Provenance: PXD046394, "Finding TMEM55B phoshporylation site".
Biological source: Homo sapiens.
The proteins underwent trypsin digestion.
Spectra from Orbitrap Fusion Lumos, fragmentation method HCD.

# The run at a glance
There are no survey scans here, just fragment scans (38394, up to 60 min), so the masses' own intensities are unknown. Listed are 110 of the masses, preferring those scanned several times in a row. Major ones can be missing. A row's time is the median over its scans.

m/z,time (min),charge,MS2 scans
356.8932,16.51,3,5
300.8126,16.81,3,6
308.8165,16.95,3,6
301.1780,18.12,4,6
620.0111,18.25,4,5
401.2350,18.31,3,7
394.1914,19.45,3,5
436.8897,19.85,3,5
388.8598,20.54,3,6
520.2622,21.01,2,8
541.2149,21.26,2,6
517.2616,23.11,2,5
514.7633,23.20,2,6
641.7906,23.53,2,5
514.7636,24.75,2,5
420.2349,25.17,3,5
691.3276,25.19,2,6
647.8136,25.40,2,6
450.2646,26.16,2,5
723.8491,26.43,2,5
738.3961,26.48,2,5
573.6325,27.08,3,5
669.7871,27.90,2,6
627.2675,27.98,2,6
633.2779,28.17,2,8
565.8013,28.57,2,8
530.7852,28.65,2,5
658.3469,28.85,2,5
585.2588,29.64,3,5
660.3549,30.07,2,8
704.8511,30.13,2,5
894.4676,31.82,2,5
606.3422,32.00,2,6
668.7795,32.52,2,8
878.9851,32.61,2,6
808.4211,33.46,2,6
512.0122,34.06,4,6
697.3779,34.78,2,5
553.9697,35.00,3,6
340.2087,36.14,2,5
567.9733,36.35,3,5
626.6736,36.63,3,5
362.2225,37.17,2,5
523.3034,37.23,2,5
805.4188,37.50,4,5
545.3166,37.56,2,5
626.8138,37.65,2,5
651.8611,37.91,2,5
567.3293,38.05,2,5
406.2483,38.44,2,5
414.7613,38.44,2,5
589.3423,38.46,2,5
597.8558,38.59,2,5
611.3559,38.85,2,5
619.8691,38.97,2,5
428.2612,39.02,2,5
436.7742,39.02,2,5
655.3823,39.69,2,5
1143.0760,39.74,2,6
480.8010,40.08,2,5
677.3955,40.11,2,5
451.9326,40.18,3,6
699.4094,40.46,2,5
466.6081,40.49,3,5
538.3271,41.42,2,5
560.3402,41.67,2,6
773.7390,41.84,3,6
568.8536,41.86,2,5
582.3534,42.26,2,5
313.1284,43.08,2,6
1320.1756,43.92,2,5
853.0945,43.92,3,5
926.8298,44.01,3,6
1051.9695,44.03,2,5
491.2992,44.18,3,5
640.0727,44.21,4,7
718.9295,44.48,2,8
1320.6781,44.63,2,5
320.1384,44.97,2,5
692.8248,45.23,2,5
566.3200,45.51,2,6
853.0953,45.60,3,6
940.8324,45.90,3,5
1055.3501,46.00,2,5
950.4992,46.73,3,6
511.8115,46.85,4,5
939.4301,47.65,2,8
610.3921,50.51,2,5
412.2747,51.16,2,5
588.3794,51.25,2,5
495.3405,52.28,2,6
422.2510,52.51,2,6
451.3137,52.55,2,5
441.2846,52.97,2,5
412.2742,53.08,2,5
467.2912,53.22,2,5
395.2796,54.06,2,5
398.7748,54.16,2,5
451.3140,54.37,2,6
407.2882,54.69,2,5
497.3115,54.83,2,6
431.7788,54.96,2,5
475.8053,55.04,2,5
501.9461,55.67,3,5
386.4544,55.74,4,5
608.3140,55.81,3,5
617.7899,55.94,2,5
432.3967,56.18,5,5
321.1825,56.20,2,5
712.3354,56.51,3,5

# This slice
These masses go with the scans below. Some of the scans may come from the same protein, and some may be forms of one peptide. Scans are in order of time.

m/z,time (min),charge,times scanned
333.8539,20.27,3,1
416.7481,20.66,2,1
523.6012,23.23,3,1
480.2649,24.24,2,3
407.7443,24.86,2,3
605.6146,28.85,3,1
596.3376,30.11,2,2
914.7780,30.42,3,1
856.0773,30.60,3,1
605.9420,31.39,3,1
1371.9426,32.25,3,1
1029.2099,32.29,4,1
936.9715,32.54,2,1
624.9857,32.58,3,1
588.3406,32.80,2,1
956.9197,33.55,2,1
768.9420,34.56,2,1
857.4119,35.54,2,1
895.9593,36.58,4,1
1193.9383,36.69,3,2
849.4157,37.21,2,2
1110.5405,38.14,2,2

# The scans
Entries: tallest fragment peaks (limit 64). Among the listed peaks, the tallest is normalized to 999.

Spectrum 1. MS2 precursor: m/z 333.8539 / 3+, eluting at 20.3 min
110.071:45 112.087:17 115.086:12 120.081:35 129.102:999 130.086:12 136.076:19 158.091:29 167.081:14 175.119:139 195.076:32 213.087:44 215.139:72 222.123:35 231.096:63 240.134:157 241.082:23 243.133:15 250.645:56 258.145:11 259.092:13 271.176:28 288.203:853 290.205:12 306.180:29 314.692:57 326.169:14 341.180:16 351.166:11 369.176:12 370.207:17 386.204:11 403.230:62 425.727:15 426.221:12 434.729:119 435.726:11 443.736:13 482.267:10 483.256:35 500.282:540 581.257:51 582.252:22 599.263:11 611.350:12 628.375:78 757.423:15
Marked peaks: 175.119 y(1); 288.203 y(2); 403.230 y(3); 500.282 y(4); 250.645 y(4)++; 628.375 y(5); 314.692 y(5)++; 757.423 y(6); 443.736 y(7)++; 243.133 b(2); 158.091 y(1)-NH3; 271.176 y(2)-NH3; 386.204 y(3)-NH3; 483.256 y(4)-NH3; 611.350 y(5)-NH3; 306.180 y(5)-NH3++; 370.207 y(6)-H2O++; 434.729 y(7)-H2O++; 215.139 a(2); 213.087 internal PD; 231.096 internal EE-CO; 240.134 internal EK-H2O; 241.082 internal EE-H2O; 258.145 internal EK; 259.092 internal EE; 326.169 internal PDL; 341.180 internal KPD; 112.087 imm. R-NH3
Likeliest peptide: LEEKPDLR
Est. probability: 99%
Source protein: Sorting nexin-19 (SNX19, Q92543)

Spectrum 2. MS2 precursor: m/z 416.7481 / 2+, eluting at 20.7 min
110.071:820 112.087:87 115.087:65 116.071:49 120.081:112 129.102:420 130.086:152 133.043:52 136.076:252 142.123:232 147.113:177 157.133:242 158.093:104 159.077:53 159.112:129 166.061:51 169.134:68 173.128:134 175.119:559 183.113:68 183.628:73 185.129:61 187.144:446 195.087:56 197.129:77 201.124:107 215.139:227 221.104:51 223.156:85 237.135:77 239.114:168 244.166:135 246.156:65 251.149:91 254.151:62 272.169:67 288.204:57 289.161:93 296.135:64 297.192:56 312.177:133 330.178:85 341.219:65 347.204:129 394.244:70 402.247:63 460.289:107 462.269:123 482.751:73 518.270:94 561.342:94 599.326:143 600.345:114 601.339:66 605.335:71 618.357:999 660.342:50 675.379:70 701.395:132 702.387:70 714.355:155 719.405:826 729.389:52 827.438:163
Marked peaks: 175.119 y(1); 246.156 y(2); 347.204 y(3); 460.289 y(4); 561.342 y(5); 618.357 y(6); 719.405 y(7); 215.139 b(2); 158.093 y(1)-NH3; 330.178 y(3)-NH3; 272.169 y(5)-H2O++; 600.345 y(6)-H2O; 701.395 y(7)-H2O; 197.129 b(2)-H2O; 254.151 b(3)-H2O; 187.144 a(2); 244.166 a(3); 159.077 internal TG; 112.087 imm. R-NH3
Likeliest peptide: ITGTITAR
Est. probability: 99%
Source protein: Sorting nexin-19 (SNX19, Q92543)
Likely co-fragmented peptide: ALTHIDHSLSR/3 at m/z 417.23, with 185.129 b(2); 462.269 y(4); 599.326 y(5); 714.355 y(6); 827.438 y(7)

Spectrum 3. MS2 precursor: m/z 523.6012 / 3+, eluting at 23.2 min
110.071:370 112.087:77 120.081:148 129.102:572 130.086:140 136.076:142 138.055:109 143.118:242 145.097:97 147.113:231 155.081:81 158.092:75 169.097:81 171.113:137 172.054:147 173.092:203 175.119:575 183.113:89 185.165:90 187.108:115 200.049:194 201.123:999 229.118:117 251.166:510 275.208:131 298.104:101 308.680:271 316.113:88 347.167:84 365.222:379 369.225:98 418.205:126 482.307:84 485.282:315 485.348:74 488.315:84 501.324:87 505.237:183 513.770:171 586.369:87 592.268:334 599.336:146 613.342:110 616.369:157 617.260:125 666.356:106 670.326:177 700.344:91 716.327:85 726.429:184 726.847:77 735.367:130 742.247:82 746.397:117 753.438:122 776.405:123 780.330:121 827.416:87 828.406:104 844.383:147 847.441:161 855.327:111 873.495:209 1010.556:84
Marked peaks: 175.119 y(1); 485.282 y(4); 613.342 y(5); 726.429 y(6); 873.495 y(7); 1010.556 y(8); 735.367 y(13)++; 158.092 y(1)-NH3; 726.847 y(13)-NH3++; 129.102 a(2); 110.071 imm. H; 112.087 imm. R-NH3; 120.081 imm. F
Likeliest peptide: VGNNSSHFLQPNVR
Est. probability: 99%
Source protein: Sorting nexin-19 (SNX19, Q92543)

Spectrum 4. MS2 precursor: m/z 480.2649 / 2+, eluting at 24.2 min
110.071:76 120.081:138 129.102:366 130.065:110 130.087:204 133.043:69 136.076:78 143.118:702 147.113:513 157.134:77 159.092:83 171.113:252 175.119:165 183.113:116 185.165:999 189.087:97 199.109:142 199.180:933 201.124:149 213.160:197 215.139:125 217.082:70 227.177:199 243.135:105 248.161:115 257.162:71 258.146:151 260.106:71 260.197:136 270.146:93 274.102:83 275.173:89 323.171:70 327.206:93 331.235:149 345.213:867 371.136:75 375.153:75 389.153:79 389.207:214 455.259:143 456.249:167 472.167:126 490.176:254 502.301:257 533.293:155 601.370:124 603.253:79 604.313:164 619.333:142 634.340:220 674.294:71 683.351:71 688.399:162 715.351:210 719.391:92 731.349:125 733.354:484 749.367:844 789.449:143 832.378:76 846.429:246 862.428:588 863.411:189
Marked peaks: 147.113 y(1); 248.161 y(2); 345.213 y(3); 604.313 y(5); 733.354 y(6); 846.429 y(7); 227.177 b(2); 129.102 y(1)-H2O; 130.087 y(1)-NH3; 327.206 y(3)-H2O; 455.259 y(4)-H2O; 456.249 y(4)-NH3; 715.351 y(6)-H2O; 199.180 a(2)
Likeliest peptide: LLEMQPTK
Est. probability: 99%
Source protein: Sorting nexin-19 (SNX19, Q92543)
Likely co-fragmented peptide: VLDTSDALK/2 at m/z 481.26, with 213.160 b(2); 260.197 y(2); 331.235 y(3); 533.293 y(5); 634.340 y(6); 749.367 y(7)

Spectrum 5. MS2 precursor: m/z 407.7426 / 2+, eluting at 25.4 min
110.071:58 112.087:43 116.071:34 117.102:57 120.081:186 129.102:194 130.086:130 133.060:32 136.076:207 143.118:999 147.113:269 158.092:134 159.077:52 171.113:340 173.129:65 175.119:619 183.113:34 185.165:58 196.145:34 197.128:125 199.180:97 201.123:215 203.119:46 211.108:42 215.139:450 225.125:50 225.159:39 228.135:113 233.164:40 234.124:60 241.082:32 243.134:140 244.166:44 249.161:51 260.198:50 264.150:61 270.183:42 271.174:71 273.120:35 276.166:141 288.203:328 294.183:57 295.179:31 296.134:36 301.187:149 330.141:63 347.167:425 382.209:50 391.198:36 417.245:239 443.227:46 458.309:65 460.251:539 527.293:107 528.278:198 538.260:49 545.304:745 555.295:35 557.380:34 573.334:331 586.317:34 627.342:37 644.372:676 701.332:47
Marked peaks: 175.119 y(1); 288.203 y(2); 417.245 y(3); 545.304 y(4); 644.372 y(5); 171.113 b(2); 270.183 b(3); 158.092 y(1)-NH3; 271.174 y(2)-NH3; 527.293 y(4)-H2O; 528.278 y(4)-NH3; 264.150 y(4)-H2O++; 627.342 y(5)-NH3; 143.118 a(2); 215.139 internal EL-CO; 225.125 internal EL-H2O; 228.135 internal VQ; 243.134 internal EL; 112.087 imm. R-NH3
Likeliest peptide: GLVQELR
Est. probability: 95%
Source protein: Sorting nexin-19 (SNX19, Q92543)

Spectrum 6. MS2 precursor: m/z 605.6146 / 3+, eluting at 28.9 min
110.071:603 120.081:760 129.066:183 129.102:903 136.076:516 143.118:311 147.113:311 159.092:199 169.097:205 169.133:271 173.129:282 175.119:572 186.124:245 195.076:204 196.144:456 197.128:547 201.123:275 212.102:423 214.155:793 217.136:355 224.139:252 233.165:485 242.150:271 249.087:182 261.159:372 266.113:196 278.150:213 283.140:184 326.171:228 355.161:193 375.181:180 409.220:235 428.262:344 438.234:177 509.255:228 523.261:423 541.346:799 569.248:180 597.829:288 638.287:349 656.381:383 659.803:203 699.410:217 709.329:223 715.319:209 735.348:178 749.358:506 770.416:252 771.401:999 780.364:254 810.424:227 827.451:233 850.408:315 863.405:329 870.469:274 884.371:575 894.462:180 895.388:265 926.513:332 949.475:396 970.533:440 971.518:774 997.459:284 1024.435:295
Marked peaks: 175.119 y(1); 569.248 y(4); 884.371 y(6); 997.459 y(7); 659.803 y(10)++; 715.319 y(11)-H2O++; 110.071 imm. H; 136.076 imm. Y; 159.092 imm. W
Likeliest peptide: NGPVEPSHLWEAYC[Carbamidomethyl]R
Est. probability: 90%
Source protein: Sorting nexin-19 (SNX19, Q92543)

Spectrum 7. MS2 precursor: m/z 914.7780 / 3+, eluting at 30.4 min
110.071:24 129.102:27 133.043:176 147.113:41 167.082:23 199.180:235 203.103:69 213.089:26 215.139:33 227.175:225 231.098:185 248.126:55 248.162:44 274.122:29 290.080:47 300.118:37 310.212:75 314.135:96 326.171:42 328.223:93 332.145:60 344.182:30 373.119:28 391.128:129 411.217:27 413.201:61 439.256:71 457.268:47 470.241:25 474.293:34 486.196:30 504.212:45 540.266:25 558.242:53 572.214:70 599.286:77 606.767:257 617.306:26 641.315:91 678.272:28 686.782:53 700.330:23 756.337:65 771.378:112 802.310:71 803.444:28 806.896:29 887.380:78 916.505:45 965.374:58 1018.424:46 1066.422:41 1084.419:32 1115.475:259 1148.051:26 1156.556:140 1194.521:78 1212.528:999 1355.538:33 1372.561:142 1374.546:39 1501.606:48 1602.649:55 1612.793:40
Marked peaks: 803.444 y(7); 1612.793 y(15); 806.896 y(15)++; 1156.556 y(21)++; 231.098 b(2); 332.145 b(3); 1148.051 y(21)-NH3++; 213.089 b(2)-H2O; 314.135 b(3)-H2O; 413.201 b(4)-H2O; 203.103 a(2); 110.071 imm. H; 133.043 imm. C(cam)
Likeliest peptide: TETVPPFQETPAGSSC[Carbamidomethyl]HLNNLLSSR
Est. probability: 90%
Source protein: Sorting nexin-19 (SNX19, Q92543)
Likely co-fragmented peptide: LLTEC[Carbamidomethyl]PPMMDTEYTK/2 at m/z 914.91, with 147.113 y(1); 227.175 b(2); 248.162 y(2); 328.223 b(3); 457.268 b(4); 540.266 y(4); 641.315 y(5); 756.337 y(6); 887.380 y(7); 1018.424 y(8); 1115.475 y(9); 1212.528 y(10); 1372.561 y(11); 1501.606 y(12); 1602.649 y(13)

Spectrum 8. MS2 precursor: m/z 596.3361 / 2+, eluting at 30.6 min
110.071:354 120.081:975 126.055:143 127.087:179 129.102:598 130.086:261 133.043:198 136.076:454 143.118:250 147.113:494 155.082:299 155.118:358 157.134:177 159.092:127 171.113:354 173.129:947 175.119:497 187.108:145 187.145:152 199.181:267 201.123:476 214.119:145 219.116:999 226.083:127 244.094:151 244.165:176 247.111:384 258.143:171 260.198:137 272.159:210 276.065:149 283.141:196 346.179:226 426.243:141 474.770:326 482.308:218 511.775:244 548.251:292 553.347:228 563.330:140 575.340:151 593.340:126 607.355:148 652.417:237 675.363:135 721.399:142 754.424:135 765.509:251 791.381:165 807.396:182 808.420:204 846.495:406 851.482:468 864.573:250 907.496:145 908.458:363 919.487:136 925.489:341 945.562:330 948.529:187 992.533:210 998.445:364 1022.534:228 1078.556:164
Marked peaks: 147.113 y(1); 260.198 y(2); 575.340 y(5); 846.495 y(8); 945.562 y(9); 247.111 b(2); 346.179 b(3); 129.102 y(1)-H2O; 130.086 y(1)-NH3; 219.116 a(2)
Likeliest peptide: M[Oxidation]VVSAIVDTLK
Est. probability: 99%
Source protein: Sorting nexin-19 (SNX19, Q92543)

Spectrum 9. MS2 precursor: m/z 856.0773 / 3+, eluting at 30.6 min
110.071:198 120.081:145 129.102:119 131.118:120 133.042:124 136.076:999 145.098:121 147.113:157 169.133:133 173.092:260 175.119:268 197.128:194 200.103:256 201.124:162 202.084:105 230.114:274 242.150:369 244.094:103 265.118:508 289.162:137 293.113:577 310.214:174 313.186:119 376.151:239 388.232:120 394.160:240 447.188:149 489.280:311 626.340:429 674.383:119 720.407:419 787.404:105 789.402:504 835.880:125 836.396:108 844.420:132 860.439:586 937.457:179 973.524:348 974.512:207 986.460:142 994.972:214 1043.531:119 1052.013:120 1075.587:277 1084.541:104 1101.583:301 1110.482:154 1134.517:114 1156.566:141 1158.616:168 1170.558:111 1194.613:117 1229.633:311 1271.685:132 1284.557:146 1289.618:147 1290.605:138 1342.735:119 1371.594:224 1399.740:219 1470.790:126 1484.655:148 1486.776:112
Marked peaks: 175.119 y(1); 289.162 y(2); 388.232 y(3); 489.280 y(4); 626.340 y(5); 789.402 y(6); 860.439 y(7); 973.524 y(8); 1101.583 y(9); 1229.633 y(10); 1342.735 y(11); 1399.740 y(12); 1486.776 y(13); 787.404 y(14)++; 844.420 y(15)++; 937.457 y(17)++; 994.972 y(18)++; 293.113 b(2); 394.160 b(3); 1084.541 y(9)-NH3; 986.460 y(18)-NH3++; 376.151 b(3)-H2O; 447.188 b(4)-H2O; 265.118 a(2); 145.098 internal TA-CO; 173.092 internal TA; 201.124 internal TV; 202.084 internal NS; 242.150 internal LQ; 244.094 internal EN; 313.186 internal QLA; 110.071 imm. H; 136.076 imm. Y
Likeliest peptide: YETALDGENSSGLQQLAYHTVNR
Est. probability: 99%
Source protein: Sorting nexin-19 (SNX19, Q92543)

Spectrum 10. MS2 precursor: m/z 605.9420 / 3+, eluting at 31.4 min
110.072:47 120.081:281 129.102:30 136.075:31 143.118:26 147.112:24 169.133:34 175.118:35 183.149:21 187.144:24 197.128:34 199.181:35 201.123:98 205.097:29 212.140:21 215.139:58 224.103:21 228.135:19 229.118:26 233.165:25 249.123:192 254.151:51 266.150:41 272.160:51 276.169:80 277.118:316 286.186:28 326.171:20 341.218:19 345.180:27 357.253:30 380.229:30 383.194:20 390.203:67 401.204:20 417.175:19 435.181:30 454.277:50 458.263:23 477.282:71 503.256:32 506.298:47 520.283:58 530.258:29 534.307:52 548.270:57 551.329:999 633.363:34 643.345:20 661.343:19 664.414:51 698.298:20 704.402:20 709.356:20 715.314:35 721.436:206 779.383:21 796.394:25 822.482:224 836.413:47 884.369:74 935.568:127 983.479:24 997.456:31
Marked peaks: 175.118 y(1); 698.298 y(5); 884.369 y(6); 997.456 y(7); 715.314 y(11)-H2O++; 110.072 imm. H; 136.075 imm. Y
Likeliest peptide: N[Deamidated]GPVEPSHLWEAYC[Carbamidomethyl]R
Est. probability: 45%
Source protein: Sorting nexin-19 (SNX19, Q92543), if the peptide is right

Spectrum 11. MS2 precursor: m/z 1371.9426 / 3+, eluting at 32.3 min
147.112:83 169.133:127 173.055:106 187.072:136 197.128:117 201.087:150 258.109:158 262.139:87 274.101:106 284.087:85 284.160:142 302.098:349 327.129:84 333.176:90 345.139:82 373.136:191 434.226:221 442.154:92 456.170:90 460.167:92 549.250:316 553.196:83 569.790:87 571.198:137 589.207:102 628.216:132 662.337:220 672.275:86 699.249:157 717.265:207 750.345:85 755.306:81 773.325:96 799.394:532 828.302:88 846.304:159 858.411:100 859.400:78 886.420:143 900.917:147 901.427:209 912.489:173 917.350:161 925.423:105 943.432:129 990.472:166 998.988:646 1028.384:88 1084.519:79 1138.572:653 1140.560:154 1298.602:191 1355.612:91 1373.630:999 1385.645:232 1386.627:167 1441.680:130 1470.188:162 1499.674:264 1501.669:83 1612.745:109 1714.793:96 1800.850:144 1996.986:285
Marked peaks: 147.112 y(1); 262.139 y(2); 333.176 y(3); 434.226 y(4); 549.250 y(5); 662.337 y(6); 799.394 y(7); 912.489 y(8); 1138.572 y(10); 569.790 y(10)++; 1298.602 y(11); 1385.645 y(12); 1499.674 y(13); 750.345 y(13)++; 1612.745 y(14); 1800.850 y(16); 900.917 y(16)++; 1996.986 y(18); 998.988 y(18)++; 1441.680 y(27)++; 1470.188 y(28)++; 173.055 b(2); 302.098 b(3); 373.136 b(4); 460.167 b(5); 589.207 b(6); 717.265 b(8); 846.304 b(9); 917.350 b(10); 990.472 y(18)-NH3++; 284.087 b(3)-H2O; 442.154 b(5)-H2O; 571.198 b(6)-H2O; 628.216 b(7)-H2O; 699.249 b(8)-H2O; 828.302 b(9)-H2O; 1028.384 b(11)-H2O; 274.101 a(3); 345.139 a(4); 169.133 internal PV-CO; 187.072 internal GE; 197.128 internal PV; 201.087 internal EA; 258.109 internal GEA; 284.160 internal PVS; 901.427 y(16)++ isotope
Likeliest peptide: DGEASEGAEAEEGPGTETETGLPVSTLNSC[Carbamidomethyl]PEIHIDTADK
Est. probability: 99%
Source protein: Sorting nexin-19 (SNX19, Q92543)

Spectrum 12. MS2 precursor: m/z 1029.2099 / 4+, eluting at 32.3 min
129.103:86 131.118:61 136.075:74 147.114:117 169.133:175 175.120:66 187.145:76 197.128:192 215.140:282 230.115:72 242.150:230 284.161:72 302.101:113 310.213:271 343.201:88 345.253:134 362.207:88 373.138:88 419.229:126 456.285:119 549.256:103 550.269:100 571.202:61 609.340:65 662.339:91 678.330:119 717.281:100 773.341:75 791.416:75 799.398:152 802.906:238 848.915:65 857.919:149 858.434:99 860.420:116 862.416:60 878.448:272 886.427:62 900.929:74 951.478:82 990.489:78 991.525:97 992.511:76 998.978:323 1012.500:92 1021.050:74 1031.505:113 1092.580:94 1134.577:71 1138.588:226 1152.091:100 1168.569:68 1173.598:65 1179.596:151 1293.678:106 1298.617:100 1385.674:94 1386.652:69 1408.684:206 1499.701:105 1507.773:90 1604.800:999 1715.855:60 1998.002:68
The same neutral mass as scan 11, in a different charge state and at about the same time. The peaks in common include that scan's y(6), y(7), y(10), y(11), y(12), y(13), y(16)++ and y(18)++.
Marked peaks: 147.114 y(1); 549.256 y(5); 662.339 y(6); 799.398 y(7); 1138.588 y(10); 1298.617 y(11); 1385.674 y(12); 1499.701 y(13); 900.929 y(16)++; 998.978 y(18)++; 1134.577 y(21)++; 302.101 b(3); 373.138 b(4); 717.281 b(8); 129.103 y(1)-H2O; 848.915 y(15)-NH3++; 990.489 y(18)-NH3++; 571.202 b(6)-H2O; 284.161 internal PVS; 310.213 internal LPV
Likeliest peptide: DGEASEGAEAEEGPGTETETGLPVSTLNSC[Carbamidomethyl]PEIHIDTADK
Est. probability: 90%
Source protein: Sorting nexin-19 (SNX19, Q92543)

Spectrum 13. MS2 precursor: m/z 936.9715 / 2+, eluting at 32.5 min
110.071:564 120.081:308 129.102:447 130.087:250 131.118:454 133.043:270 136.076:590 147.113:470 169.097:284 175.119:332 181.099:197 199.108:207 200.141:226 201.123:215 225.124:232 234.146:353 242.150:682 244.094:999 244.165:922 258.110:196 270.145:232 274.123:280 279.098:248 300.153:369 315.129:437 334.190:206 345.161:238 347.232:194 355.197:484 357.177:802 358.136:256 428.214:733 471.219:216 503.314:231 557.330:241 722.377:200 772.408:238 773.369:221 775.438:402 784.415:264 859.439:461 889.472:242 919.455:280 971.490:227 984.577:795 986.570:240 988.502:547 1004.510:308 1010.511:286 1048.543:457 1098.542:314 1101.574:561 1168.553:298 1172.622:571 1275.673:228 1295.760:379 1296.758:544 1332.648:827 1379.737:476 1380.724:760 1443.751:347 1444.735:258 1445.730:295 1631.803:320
Marked peaks: 147.113 y(1); 244.165 y(2); 557.330 y(5); 988.502 y(9); 1101.574 y(10); 1172.622 y(11); 1332.648 y(12); 1445.730 y(13); 1631.803 y(15); 242.150 b(2); 357.177 b(3); 428.214 b(4); 129.102 y(1)-H2O; 130.087 y(1)-NH3; 355.197 y(3)-H2O; 225.124 b(2)-NH3; 300.153 internal DAL; 315.129 internal QDA; 345.161 internal ALC[Carbamidomethyl]; 133.043 imm. C(cam)
Likeliest peptide: IQDALC[Carbamidomethyl]ALESSQALEPK
Est. probability: 99%
Source protein: Sorting nexin-19 (SNX19, Q92543)

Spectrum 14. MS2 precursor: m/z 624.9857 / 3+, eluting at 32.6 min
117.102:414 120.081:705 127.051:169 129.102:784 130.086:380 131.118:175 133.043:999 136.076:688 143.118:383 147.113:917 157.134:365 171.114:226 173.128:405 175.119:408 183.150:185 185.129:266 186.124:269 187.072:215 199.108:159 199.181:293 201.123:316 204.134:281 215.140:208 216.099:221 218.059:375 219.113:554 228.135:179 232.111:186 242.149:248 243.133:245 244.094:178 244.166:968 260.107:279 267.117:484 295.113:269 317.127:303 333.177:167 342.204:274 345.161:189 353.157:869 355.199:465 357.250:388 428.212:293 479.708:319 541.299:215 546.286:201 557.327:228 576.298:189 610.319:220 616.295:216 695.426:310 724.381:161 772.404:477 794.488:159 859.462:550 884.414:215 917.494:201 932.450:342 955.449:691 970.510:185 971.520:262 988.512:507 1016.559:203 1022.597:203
Same neutral mass as scan 13, at another charge and at about the same time. Recurring here: that scan's b(2), b(4), y(1), y(2), y(5) and y(9).
Marked peaks: 147.113 y(1); 244.166 y(2); 557.327 y(5); 859.462 y(8); 988.512 y(9); 242.149 b(2); 428.212 b(4); 541.299 b(5); 129.102 y(1)-H2O; 130.086 y(1)-NH3; 355.199 y(3)-H2O; 345.161 internal ALC[Carbamidomethyl]; 133.043 imm. C(cam)
Likeliest peptide: IQDALC[Carbamidomethyl]ALESSQALEPK
Est. probability: 99%
Source protein: Sorting nexin-19 (SNX19, Q92543)

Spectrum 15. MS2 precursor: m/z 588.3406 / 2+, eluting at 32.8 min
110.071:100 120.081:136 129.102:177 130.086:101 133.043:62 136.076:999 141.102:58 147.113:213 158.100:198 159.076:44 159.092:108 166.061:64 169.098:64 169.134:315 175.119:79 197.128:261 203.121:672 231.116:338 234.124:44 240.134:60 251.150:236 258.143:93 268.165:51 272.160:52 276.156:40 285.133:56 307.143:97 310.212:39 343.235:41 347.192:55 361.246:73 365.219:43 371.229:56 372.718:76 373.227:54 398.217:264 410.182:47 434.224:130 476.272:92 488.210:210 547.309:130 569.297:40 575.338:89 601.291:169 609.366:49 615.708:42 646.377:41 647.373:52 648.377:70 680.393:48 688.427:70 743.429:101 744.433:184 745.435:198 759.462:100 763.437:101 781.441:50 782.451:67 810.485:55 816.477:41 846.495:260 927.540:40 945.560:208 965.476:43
Against scan 8, this peptide measures about 15.99 Da lighter. The peaks in common include that scan's y(1), y(5), y(8) and y(9). Shifted by that mass: scan 8's b(2) to 231.116.
Marked peaks: 147.113 y(1); 361.246 y(3); 476.272 y(4); 575.338 y(5); 688.427 y(6); 759.462 y(7); 846.495 y(8); 945.560 y(9); 231.116 b(2); 129.102 y(1)-H2O; 130.086 y(1)-NH3; 343.235 y(3)-H2O; 371.229 y(7)-H2O++; 203.121 a(2); 240.134 internal VSA-H2O; 258.143 internal VSA; 272.160 internal SAI
Likeliest peptide: MVVSAIVDTLK
Est. probability: 99%
Source protein: Sorting nexin-19 (SNX19, Q92543)

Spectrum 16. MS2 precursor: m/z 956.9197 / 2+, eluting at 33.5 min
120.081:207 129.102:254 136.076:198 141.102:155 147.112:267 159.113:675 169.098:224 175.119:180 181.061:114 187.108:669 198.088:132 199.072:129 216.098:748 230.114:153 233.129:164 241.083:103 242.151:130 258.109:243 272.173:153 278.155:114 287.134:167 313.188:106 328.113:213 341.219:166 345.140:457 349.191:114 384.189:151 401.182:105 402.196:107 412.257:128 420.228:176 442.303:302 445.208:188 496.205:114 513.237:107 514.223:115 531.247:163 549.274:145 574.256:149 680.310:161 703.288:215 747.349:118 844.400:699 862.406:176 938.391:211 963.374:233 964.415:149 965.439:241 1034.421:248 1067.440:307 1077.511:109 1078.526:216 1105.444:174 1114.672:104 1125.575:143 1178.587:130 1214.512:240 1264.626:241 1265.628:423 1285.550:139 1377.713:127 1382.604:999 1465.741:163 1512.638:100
Marked peaks: 147.112 y(1); 278.155 y(2); 349.191 y(3); 420.228 y(4); 549.274 y(5); 680.310 y(6); 938.391 y(8); 1067.440 y(9); 1214.512 y(10); 1285.550 y(11); 1382.604 y(12); 187.108 b(2); 402.196 b(4); 531.247 b(5); 129.102 y(1)-H2O; 169.098 b(2)-H2O; 384.189 b(4)-H2O; 513.237 b(5)-H2O; 514.223 b(5)-NH3; 159.113 a(2); 345.140 internal SQE; 445.208 internal EPAF; 120.081 imm. F
Likeliest peptide: SVSQEPAFEEEMEAAMK
Est. probability: 99%
Source protein: Sorting nexin-19 (SNX19, Q92543)

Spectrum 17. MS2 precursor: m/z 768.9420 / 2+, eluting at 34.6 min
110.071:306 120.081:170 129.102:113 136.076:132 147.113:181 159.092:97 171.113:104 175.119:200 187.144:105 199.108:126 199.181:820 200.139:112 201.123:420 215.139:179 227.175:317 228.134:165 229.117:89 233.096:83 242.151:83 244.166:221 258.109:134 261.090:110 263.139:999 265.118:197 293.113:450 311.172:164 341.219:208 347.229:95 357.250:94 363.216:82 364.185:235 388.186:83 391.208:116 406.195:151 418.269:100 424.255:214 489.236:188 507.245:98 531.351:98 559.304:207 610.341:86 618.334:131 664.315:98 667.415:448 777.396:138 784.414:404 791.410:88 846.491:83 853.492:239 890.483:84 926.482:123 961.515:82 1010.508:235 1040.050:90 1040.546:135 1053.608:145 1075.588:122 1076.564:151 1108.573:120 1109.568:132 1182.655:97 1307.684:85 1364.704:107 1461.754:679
Marked peaks: 147.113 y(1); 244.166 y(2); 357.250 y(3); 667.415 y(7); 853.492 y(8); 1053.608 y(10); 1182.655 y(11); 227.175 b(2); 129.102 y(1)-H2O; 199.181 a(2); 311.172 internal PGGV; 424.255 internal PGGVL; 159.092 imm. W
Likeliest peptide: LLQESIWPGGVLPK
Est. probability: 99%
Source protein: Sorting nexin-19 (SNX19, Q92543)

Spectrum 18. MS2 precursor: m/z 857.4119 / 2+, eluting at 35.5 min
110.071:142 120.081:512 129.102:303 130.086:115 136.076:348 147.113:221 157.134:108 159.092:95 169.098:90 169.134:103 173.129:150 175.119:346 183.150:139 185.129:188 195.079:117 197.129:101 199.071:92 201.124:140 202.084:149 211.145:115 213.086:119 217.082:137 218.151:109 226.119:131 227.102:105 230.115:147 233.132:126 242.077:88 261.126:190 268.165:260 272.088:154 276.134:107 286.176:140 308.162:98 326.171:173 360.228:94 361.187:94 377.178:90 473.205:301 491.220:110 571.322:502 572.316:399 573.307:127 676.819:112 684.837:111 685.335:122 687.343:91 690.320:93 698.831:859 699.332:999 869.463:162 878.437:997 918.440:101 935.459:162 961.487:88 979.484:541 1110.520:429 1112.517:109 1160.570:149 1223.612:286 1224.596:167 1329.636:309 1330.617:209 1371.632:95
Marked peaks: 175.119 y(1); 377.178 y(3); 878.437 y(8); 979.484 y(9); 1110.520 y(10); 1223.612 y(11); 491.220 b(4); 961.487 y(9)-H2O; 676.819 y(12)-H2O++; 213.086 b(2)-H2O; 326.171 b(3)-H2O; 473.205 b(4)-H2O; 1160.570 b(11)-CH4SO; 120.081 imm. F
Likeliest peptide: ETIM[Oxidation]LMTPGSFLSDR
Est. probability: 90%
Source protein: Sorting nexin-19 (SNX19, Q92543)

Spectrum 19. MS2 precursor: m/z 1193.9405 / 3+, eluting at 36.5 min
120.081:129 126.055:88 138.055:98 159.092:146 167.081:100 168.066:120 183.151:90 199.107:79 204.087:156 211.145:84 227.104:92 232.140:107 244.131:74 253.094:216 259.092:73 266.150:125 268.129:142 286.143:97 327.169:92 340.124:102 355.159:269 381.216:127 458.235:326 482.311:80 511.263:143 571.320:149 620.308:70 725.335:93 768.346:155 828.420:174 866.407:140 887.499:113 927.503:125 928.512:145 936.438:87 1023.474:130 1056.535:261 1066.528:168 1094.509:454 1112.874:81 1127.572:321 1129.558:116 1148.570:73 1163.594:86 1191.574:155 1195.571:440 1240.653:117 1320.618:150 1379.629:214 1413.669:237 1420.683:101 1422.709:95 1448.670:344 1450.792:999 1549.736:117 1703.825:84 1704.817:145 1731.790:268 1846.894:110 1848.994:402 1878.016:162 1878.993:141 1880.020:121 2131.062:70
Marked peaks: 232.140 y(2); 458.235 y(4); 571.320 y(5); 828.420 y(7); 927.503 y(8); 1056.535 y(9); 1127.572 y(10); 1240.653 y(11); 1450.792 y(13); 1848.994 y(17); 511.263 b(5); 768.346 b(7); 936.438 b(9); 1023.474 b(10); 1094.509 b(11); 1191.574 b(12); 1320.618 b(13); 1448.670 b(14); 1731.790 b(17); 866.407 b(17)++; 1703.825 a(17); 183.151 internal LP-CO; 199.107 internal PT; 211.145 internal LP; 227.104 internal PE; 266.150 internal PAP; 327.169 internal PASA; 355.159 internal PEQ; 381.216 internal PSVP; 928.512 y(8) isotope; 1704.817 a(17) isotope
Likeliest peptide: ARDPAPC[Carbamidomethyl]PASAPEQPSVPTSLPLIAEVEQLPEGR
Est. probability: 99%
Source protein: Sorting nexin-19 (SNX19, Q92543)

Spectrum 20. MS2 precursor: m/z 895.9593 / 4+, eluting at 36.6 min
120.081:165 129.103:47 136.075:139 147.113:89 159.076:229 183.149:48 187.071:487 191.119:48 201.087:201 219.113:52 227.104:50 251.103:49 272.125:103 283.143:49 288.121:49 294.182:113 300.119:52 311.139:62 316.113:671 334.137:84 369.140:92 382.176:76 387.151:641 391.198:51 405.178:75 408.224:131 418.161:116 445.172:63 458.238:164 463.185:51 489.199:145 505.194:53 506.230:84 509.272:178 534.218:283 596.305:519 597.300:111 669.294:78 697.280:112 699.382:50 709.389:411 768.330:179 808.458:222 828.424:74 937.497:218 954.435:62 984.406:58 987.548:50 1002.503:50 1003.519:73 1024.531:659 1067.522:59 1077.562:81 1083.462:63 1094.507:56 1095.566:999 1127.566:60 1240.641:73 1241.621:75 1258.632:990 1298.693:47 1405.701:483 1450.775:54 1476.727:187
Marked peaks: 458.238 y(4); 699.382 y(6); 828.424 y(7); 1127.566 y(10); 1240.641 y(11); 1450.775 y(13); 1094.507 b(11)
Likeliest peptide: ARDPAPC[Carbamidomethyl]PASAPEQPSVPTSLPLIAEVEQLPEGR picked at isotope +1
Est. probability: 60%
Source protein: Sorting nexin-19 (SNX19, Q92543), if the peptide is right

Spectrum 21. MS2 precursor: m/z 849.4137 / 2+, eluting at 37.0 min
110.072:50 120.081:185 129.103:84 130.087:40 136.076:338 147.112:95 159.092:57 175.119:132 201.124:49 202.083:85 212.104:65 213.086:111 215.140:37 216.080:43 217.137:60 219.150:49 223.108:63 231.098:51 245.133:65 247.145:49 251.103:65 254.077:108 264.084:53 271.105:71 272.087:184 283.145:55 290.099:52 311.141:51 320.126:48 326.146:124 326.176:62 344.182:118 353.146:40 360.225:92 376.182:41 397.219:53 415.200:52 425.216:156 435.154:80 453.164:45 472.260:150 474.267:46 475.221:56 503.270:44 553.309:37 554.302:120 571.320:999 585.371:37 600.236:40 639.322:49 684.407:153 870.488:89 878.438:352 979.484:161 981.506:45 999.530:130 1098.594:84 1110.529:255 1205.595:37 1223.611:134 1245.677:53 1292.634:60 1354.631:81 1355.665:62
Relative to scan 18, this peptide measures about 16.00 Da lighter. Recurring here: that scan's y(1), y(8), y(9), y(10) and y(11). Moved by the same mass: that scan's b(4) to 475.221.
Marked peaks: 175.119 y(1); 878.438 y(8); 979.484 y(9); 1110.529 y(10); 1223.611 y(11); 231.098 b(2); 344.182 b(3); 475.221 b(4); 1205.595 y(11)-H2O; 213.086 b(2)-H2O; 120.081 imm. F
Likeliest peptide: ETIMLMTPGSFLSDR
Est. probability: 98%
Source protein: Sorting nexin-19 (SNX19, Q92543)
Likely co-fragmented peptide: NSSYFVEWIPNNVK/2 at m/z 848.92, with 147.112 y(1); 202.083 b(2); 360.225 y(3); 474.267 y(4); 571.320 y(5); 684.407 y(6); 870.488 y(7); 999.530 y(8); 1098.594 y(9)

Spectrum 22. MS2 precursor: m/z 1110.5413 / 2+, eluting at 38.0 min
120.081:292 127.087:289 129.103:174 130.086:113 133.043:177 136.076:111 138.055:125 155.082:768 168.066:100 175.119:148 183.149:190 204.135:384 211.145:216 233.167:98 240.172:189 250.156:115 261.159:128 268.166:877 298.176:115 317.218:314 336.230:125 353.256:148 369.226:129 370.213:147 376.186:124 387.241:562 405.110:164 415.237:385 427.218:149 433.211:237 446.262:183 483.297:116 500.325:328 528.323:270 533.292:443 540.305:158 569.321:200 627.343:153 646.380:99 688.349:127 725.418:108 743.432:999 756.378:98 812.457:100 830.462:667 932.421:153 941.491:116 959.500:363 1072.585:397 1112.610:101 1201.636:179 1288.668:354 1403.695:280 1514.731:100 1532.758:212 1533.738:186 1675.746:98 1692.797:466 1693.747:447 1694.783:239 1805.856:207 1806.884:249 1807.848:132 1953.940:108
Marked peaks: 204.135 y(2); 317.218 y(3); 446.262 y(4); 533.292 y(5); 646.380 y(6); 743.432 y(7); 830.462 y(8); 959.500 y(9); 1072.585 y(10); 1201.636 y(11); 1288.668 y(12); 1403.695 y(13); 1805.856 y(16); 155.082 b(2); 268.166 b(3); 415.237 b(4); 528.323 b(5); 688.349 b(6); 932.421 b(8); 129.103 y(1)-H2O; 130.086 y(1)-NH3; 725.418 y(7)-H2O; 812.457 y(8)-H2O; 941.491 y(9)-H2O; 1514.731 y(14)-H2O; 1675.746 y(15)-NH3; 250.156 b(3)-H2O; 127.087 a(2); 240.172 a(3); 387.241 a(4); 500.325 a(5); 183.149 internal PL-CO; 211.145 internal PL; 233.167 internal LF-CO; 261.159 internal LF; 298.176 internal SPL; 405.110 internal C[Carbamidomethyl]ED; 427.218 internal LESP; 540.305 internal PLSEL; 120.081 imm. F; 133.043 imm. C(cam)
Likeliest peptide: GPLFLC[Carbamidomethyl]EDSELESPLSELGK
Est. probability: 99%
Source protein: Sorting nexin-19 (SNX19, Q92543)

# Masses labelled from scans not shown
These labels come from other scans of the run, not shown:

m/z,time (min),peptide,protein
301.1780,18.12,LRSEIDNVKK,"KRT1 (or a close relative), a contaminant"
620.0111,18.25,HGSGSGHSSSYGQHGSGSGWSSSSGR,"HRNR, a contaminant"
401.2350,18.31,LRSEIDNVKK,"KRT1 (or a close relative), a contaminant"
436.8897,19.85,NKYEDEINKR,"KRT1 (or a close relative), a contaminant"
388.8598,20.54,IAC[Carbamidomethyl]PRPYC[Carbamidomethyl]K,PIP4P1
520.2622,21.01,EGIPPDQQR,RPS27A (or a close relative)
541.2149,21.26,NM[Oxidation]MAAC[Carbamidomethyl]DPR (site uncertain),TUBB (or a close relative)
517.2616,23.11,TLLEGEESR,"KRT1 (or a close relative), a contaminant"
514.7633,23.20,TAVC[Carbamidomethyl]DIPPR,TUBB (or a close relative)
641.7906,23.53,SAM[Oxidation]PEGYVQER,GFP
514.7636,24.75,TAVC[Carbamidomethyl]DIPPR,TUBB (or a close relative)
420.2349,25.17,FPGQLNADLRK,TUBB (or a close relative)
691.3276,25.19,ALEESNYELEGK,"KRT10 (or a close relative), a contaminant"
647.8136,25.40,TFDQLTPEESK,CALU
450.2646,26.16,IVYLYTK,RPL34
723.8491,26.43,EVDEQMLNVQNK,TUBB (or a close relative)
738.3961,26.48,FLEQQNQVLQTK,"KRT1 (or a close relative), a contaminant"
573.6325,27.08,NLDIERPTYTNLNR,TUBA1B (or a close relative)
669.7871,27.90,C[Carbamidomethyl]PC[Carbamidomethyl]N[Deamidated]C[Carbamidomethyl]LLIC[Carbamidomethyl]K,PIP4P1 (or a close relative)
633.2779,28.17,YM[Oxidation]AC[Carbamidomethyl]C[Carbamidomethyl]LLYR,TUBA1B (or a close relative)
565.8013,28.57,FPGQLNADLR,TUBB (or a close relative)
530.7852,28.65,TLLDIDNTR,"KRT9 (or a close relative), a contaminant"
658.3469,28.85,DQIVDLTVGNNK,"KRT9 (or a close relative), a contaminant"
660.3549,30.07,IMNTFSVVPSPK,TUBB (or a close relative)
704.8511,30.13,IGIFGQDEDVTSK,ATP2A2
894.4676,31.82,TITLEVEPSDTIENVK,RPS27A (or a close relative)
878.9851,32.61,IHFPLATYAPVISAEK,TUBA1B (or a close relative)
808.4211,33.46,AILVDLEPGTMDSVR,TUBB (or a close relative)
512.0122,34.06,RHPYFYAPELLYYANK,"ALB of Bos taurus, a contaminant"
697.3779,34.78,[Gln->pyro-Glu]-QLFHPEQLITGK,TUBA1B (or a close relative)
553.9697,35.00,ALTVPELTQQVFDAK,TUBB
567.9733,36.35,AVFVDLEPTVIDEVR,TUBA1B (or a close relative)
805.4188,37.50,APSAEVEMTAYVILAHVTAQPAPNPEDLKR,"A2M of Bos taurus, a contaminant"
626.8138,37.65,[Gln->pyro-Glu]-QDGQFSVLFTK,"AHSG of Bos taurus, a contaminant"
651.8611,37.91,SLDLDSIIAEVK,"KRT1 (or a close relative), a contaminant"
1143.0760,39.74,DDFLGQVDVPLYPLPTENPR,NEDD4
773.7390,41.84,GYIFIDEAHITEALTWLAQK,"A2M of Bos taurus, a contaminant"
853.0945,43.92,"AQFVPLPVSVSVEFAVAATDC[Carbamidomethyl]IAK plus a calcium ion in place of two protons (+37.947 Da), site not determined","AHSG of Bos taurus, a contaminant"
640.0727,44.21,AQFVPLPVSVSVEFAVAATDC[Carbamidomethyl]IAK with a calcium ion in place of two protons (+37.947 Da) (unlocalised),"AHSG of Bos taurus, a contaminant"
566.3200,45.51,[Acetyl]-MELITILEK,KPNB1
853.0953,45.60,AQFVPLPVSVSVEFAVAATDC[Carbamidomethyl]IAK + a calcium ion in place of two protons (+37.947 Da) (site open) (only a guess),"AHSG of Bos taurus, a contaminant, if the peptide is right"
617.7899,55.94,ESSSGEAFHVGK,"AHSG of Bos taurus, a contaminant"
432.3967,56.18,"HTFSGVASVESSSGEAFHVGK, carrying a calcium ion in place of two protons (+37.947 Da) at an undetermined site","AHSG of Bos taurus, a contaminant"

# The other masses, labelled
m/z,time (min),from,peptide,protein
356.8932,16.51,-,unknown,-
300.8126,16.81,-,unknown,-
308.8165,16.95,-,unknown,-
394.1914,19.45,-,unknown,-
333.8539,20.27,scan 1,LEEKPDLR,SNX19
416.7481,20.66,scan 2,ITGTITAR,SNX19
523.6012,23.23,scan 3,VGNNSSHFLQPNVR,SNX19
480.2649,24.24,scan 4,LLEMQPTK,SNX19
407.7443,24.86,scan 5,GLVQELR,SNX19
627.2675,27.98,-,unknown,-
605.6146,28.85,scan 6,NGPVEPSHLWEAYC[Carbamidomethyl]R,SNX19
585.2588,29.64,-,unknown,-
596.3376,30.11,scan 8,M[Oxidation]VVSAIVDTLK,SNX19
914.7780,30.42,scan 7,TETVPPFQETPAGSSC[Carbamidomethyl]HLNNLLSSR,SNX19
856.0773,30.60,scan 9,YETALDGENSSGLQQLAYHTVNR,SNX19
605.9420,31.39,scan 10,N[Deamidated]GPVEPSHLWEAYC[Carbamidomethyl]R (only a guess),"SNX19, if the peptide is right"
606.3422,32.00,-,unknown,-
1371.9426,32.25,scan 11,DGEASEGAEAEEGPGTETETGLPVSTLNSC[Carbamidomethyl]PEIHIDTADK,SNX19
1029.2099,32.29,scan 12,DGEASEGAEAEEGPGTETETGLPVSTLNSC[Carbamidomethyl]PEIHIDTADK,SNX19
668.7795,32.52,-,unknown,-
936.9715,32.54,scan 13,IQDALC[Carbamidomethyl]ALESSQALEPK,SNX19
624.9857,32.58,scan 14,IQDALC[Carbamidomethyl]ALESSQALEPK,SNX19
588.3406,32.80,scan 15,MVVSAIVDTLK,SNX19
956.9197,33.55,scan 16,SVSQEPAFEEEMEAAMK,SNX19
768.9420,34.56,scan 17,LLQESIWPGGVLPK,SNX19
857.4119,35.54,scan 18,ETIM[Oxidation]LMTPGSFLSDR,SNX19
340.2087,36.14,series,"probably an ethoxylated polymer, in a series with steps of C2H4O",-
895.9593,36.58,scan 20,ARDPAPC[Carbamidomethyl]PASAPEQPSVPTSLPLIAEVEQLPEGR picked at isotope +1 (uncertain),"SNX19, if the peptide is right"
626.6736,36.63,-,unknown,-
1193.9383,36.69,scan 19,ARDPAPC[Carbamidomethyl]PASAPEQPSVPTSLPLIAEVEQLPEGR,SNX19
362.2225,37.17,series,"probably an ethoxylated polymer, in a series with steps of C2H4O",-
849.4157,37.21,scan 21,ETIMLMTPGSFLSDR,SNX19
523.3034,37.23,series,"probably an ethoxylated polymer, in a series with steps of C2H4O",-
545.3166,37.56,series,"probably an ethoxylated polymer, in a series with steps of C2H4O",-
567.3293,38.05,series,"probably an ethoxylated polymer, in a series with steps of C2H4O",-
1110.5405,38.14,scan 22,GPLFLC[Carbamidomethyl]EDSELESPLSELGK,SNX19
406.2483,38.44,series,"probably an ethoxylated polymer, in a series with steps of C2H4O",-
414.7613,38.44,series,"probably an ethoxylated polymer, in a series with steps of C2H4O",-
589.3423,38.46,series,"probably an ethoxylated polymer, in a series with steps of C2H4O",-
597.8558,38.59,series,"probably an ethoxylated polymer, in a series with steps of C2H4O",-
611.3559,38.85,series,"probably an ethoxylated polymer, in a series with steps of C2H4O",-
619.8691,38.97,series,"probably an ethoxylated polymer, in a series with steps of C2H4O",-
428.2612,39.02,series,"probably an ethoxylated polymer, in a series with steps of C2H4O",-
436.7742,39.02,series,"probably an ethoxylated polymer, in a series with steps of C2H4O",-
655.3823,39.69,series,"probably an ethoxylated polymer, in a series with steps of C2H4O",-
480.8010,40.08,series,"probably an ethoxylated polymer, in a series with steps of C2H4O",-
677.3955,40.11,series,"probably an ethoxylated polymer, in a series with steps of C2H4O",-
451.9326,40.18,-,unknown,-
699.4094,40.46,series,"probably an ethoxylated polymer, in a series with steps of C2H4O",-
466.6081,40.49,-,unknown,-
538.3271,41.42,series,"probably an ethoxylated polymer, in a series with steps of C2H4O",-
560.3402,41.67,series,"probably an ethoxylated polymer, in a series with steps of C2H4O",-
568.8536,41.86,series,"probably an ethoxylated polymer, in a series with steps of C2H4O",-
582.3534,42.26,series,"probably an ethoxylated polymer, in a series with steps of C2H4O",-
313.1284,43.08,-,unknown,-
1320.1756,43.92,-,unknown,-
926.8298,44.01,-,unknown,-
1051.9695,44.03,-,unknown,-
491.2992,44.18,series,"probably an ethoxylated polymer, in a series with steps of C2H4O",-
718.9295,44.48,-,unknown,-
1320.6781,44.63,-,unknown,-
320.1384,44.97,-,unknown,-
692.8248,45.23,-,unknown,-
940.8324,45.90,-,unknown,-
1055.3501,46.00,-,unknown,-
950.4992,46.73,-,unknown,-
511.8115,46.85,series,"probably an ethoxylated polymer, in a series with steps of C2H4O",-
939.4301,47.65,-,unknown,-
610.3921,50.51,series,"probably an ethoxylated polymer, in a series with steps of C2H4O",-
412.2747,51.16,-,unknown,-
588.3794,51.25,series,"probably an ethoxylated polymer, in a series with steps of C2H4O",-
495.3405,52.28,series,"probably an ethoxylated polymer, in a series with steps of C2H4O",-
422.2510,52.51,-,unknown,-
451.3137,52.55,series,"probably an ethoxylated polymer, in a series with steps of C2H4O",-
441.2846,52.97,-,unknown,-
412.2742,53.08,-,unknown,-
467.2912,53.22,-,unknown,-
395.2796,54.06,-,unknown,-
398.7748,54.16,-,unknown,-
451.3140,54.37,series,"probably an ethoxylated polymer, in a series with steps of C2H4O",-
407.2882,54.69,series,"probably an ethoxylated polymer, in a series with steps of C2H4O",-
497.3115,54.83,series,"probably an ethoxylated polymer, in a series with steps of C2H4O",-
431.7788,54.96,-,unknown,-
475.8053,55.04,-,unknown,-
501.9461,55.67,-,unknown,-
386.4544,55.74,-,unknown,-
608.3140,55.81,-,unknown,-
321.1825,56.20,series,"probably an ethoxylated polymer, in a series with steps of C2H4O",-
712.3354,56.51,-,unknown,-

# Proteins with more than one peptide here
- Scans 1, 2, 3, 4, 5, 6, 7, 8, 9, 11, 12, 13, 14, 15, 16, 17, 18, 19, 21 and 22: 16 peptides of Sorting nexin-19 (SNX19, Q92543). These scans cover residues 3-27, 120-143, 180-194, 271-304, 349-454, 535-542, 559-581, 593-600, 679-689, 774-781 and 879-892 of its 992 residues. Scans 10 and 20 may belong here too.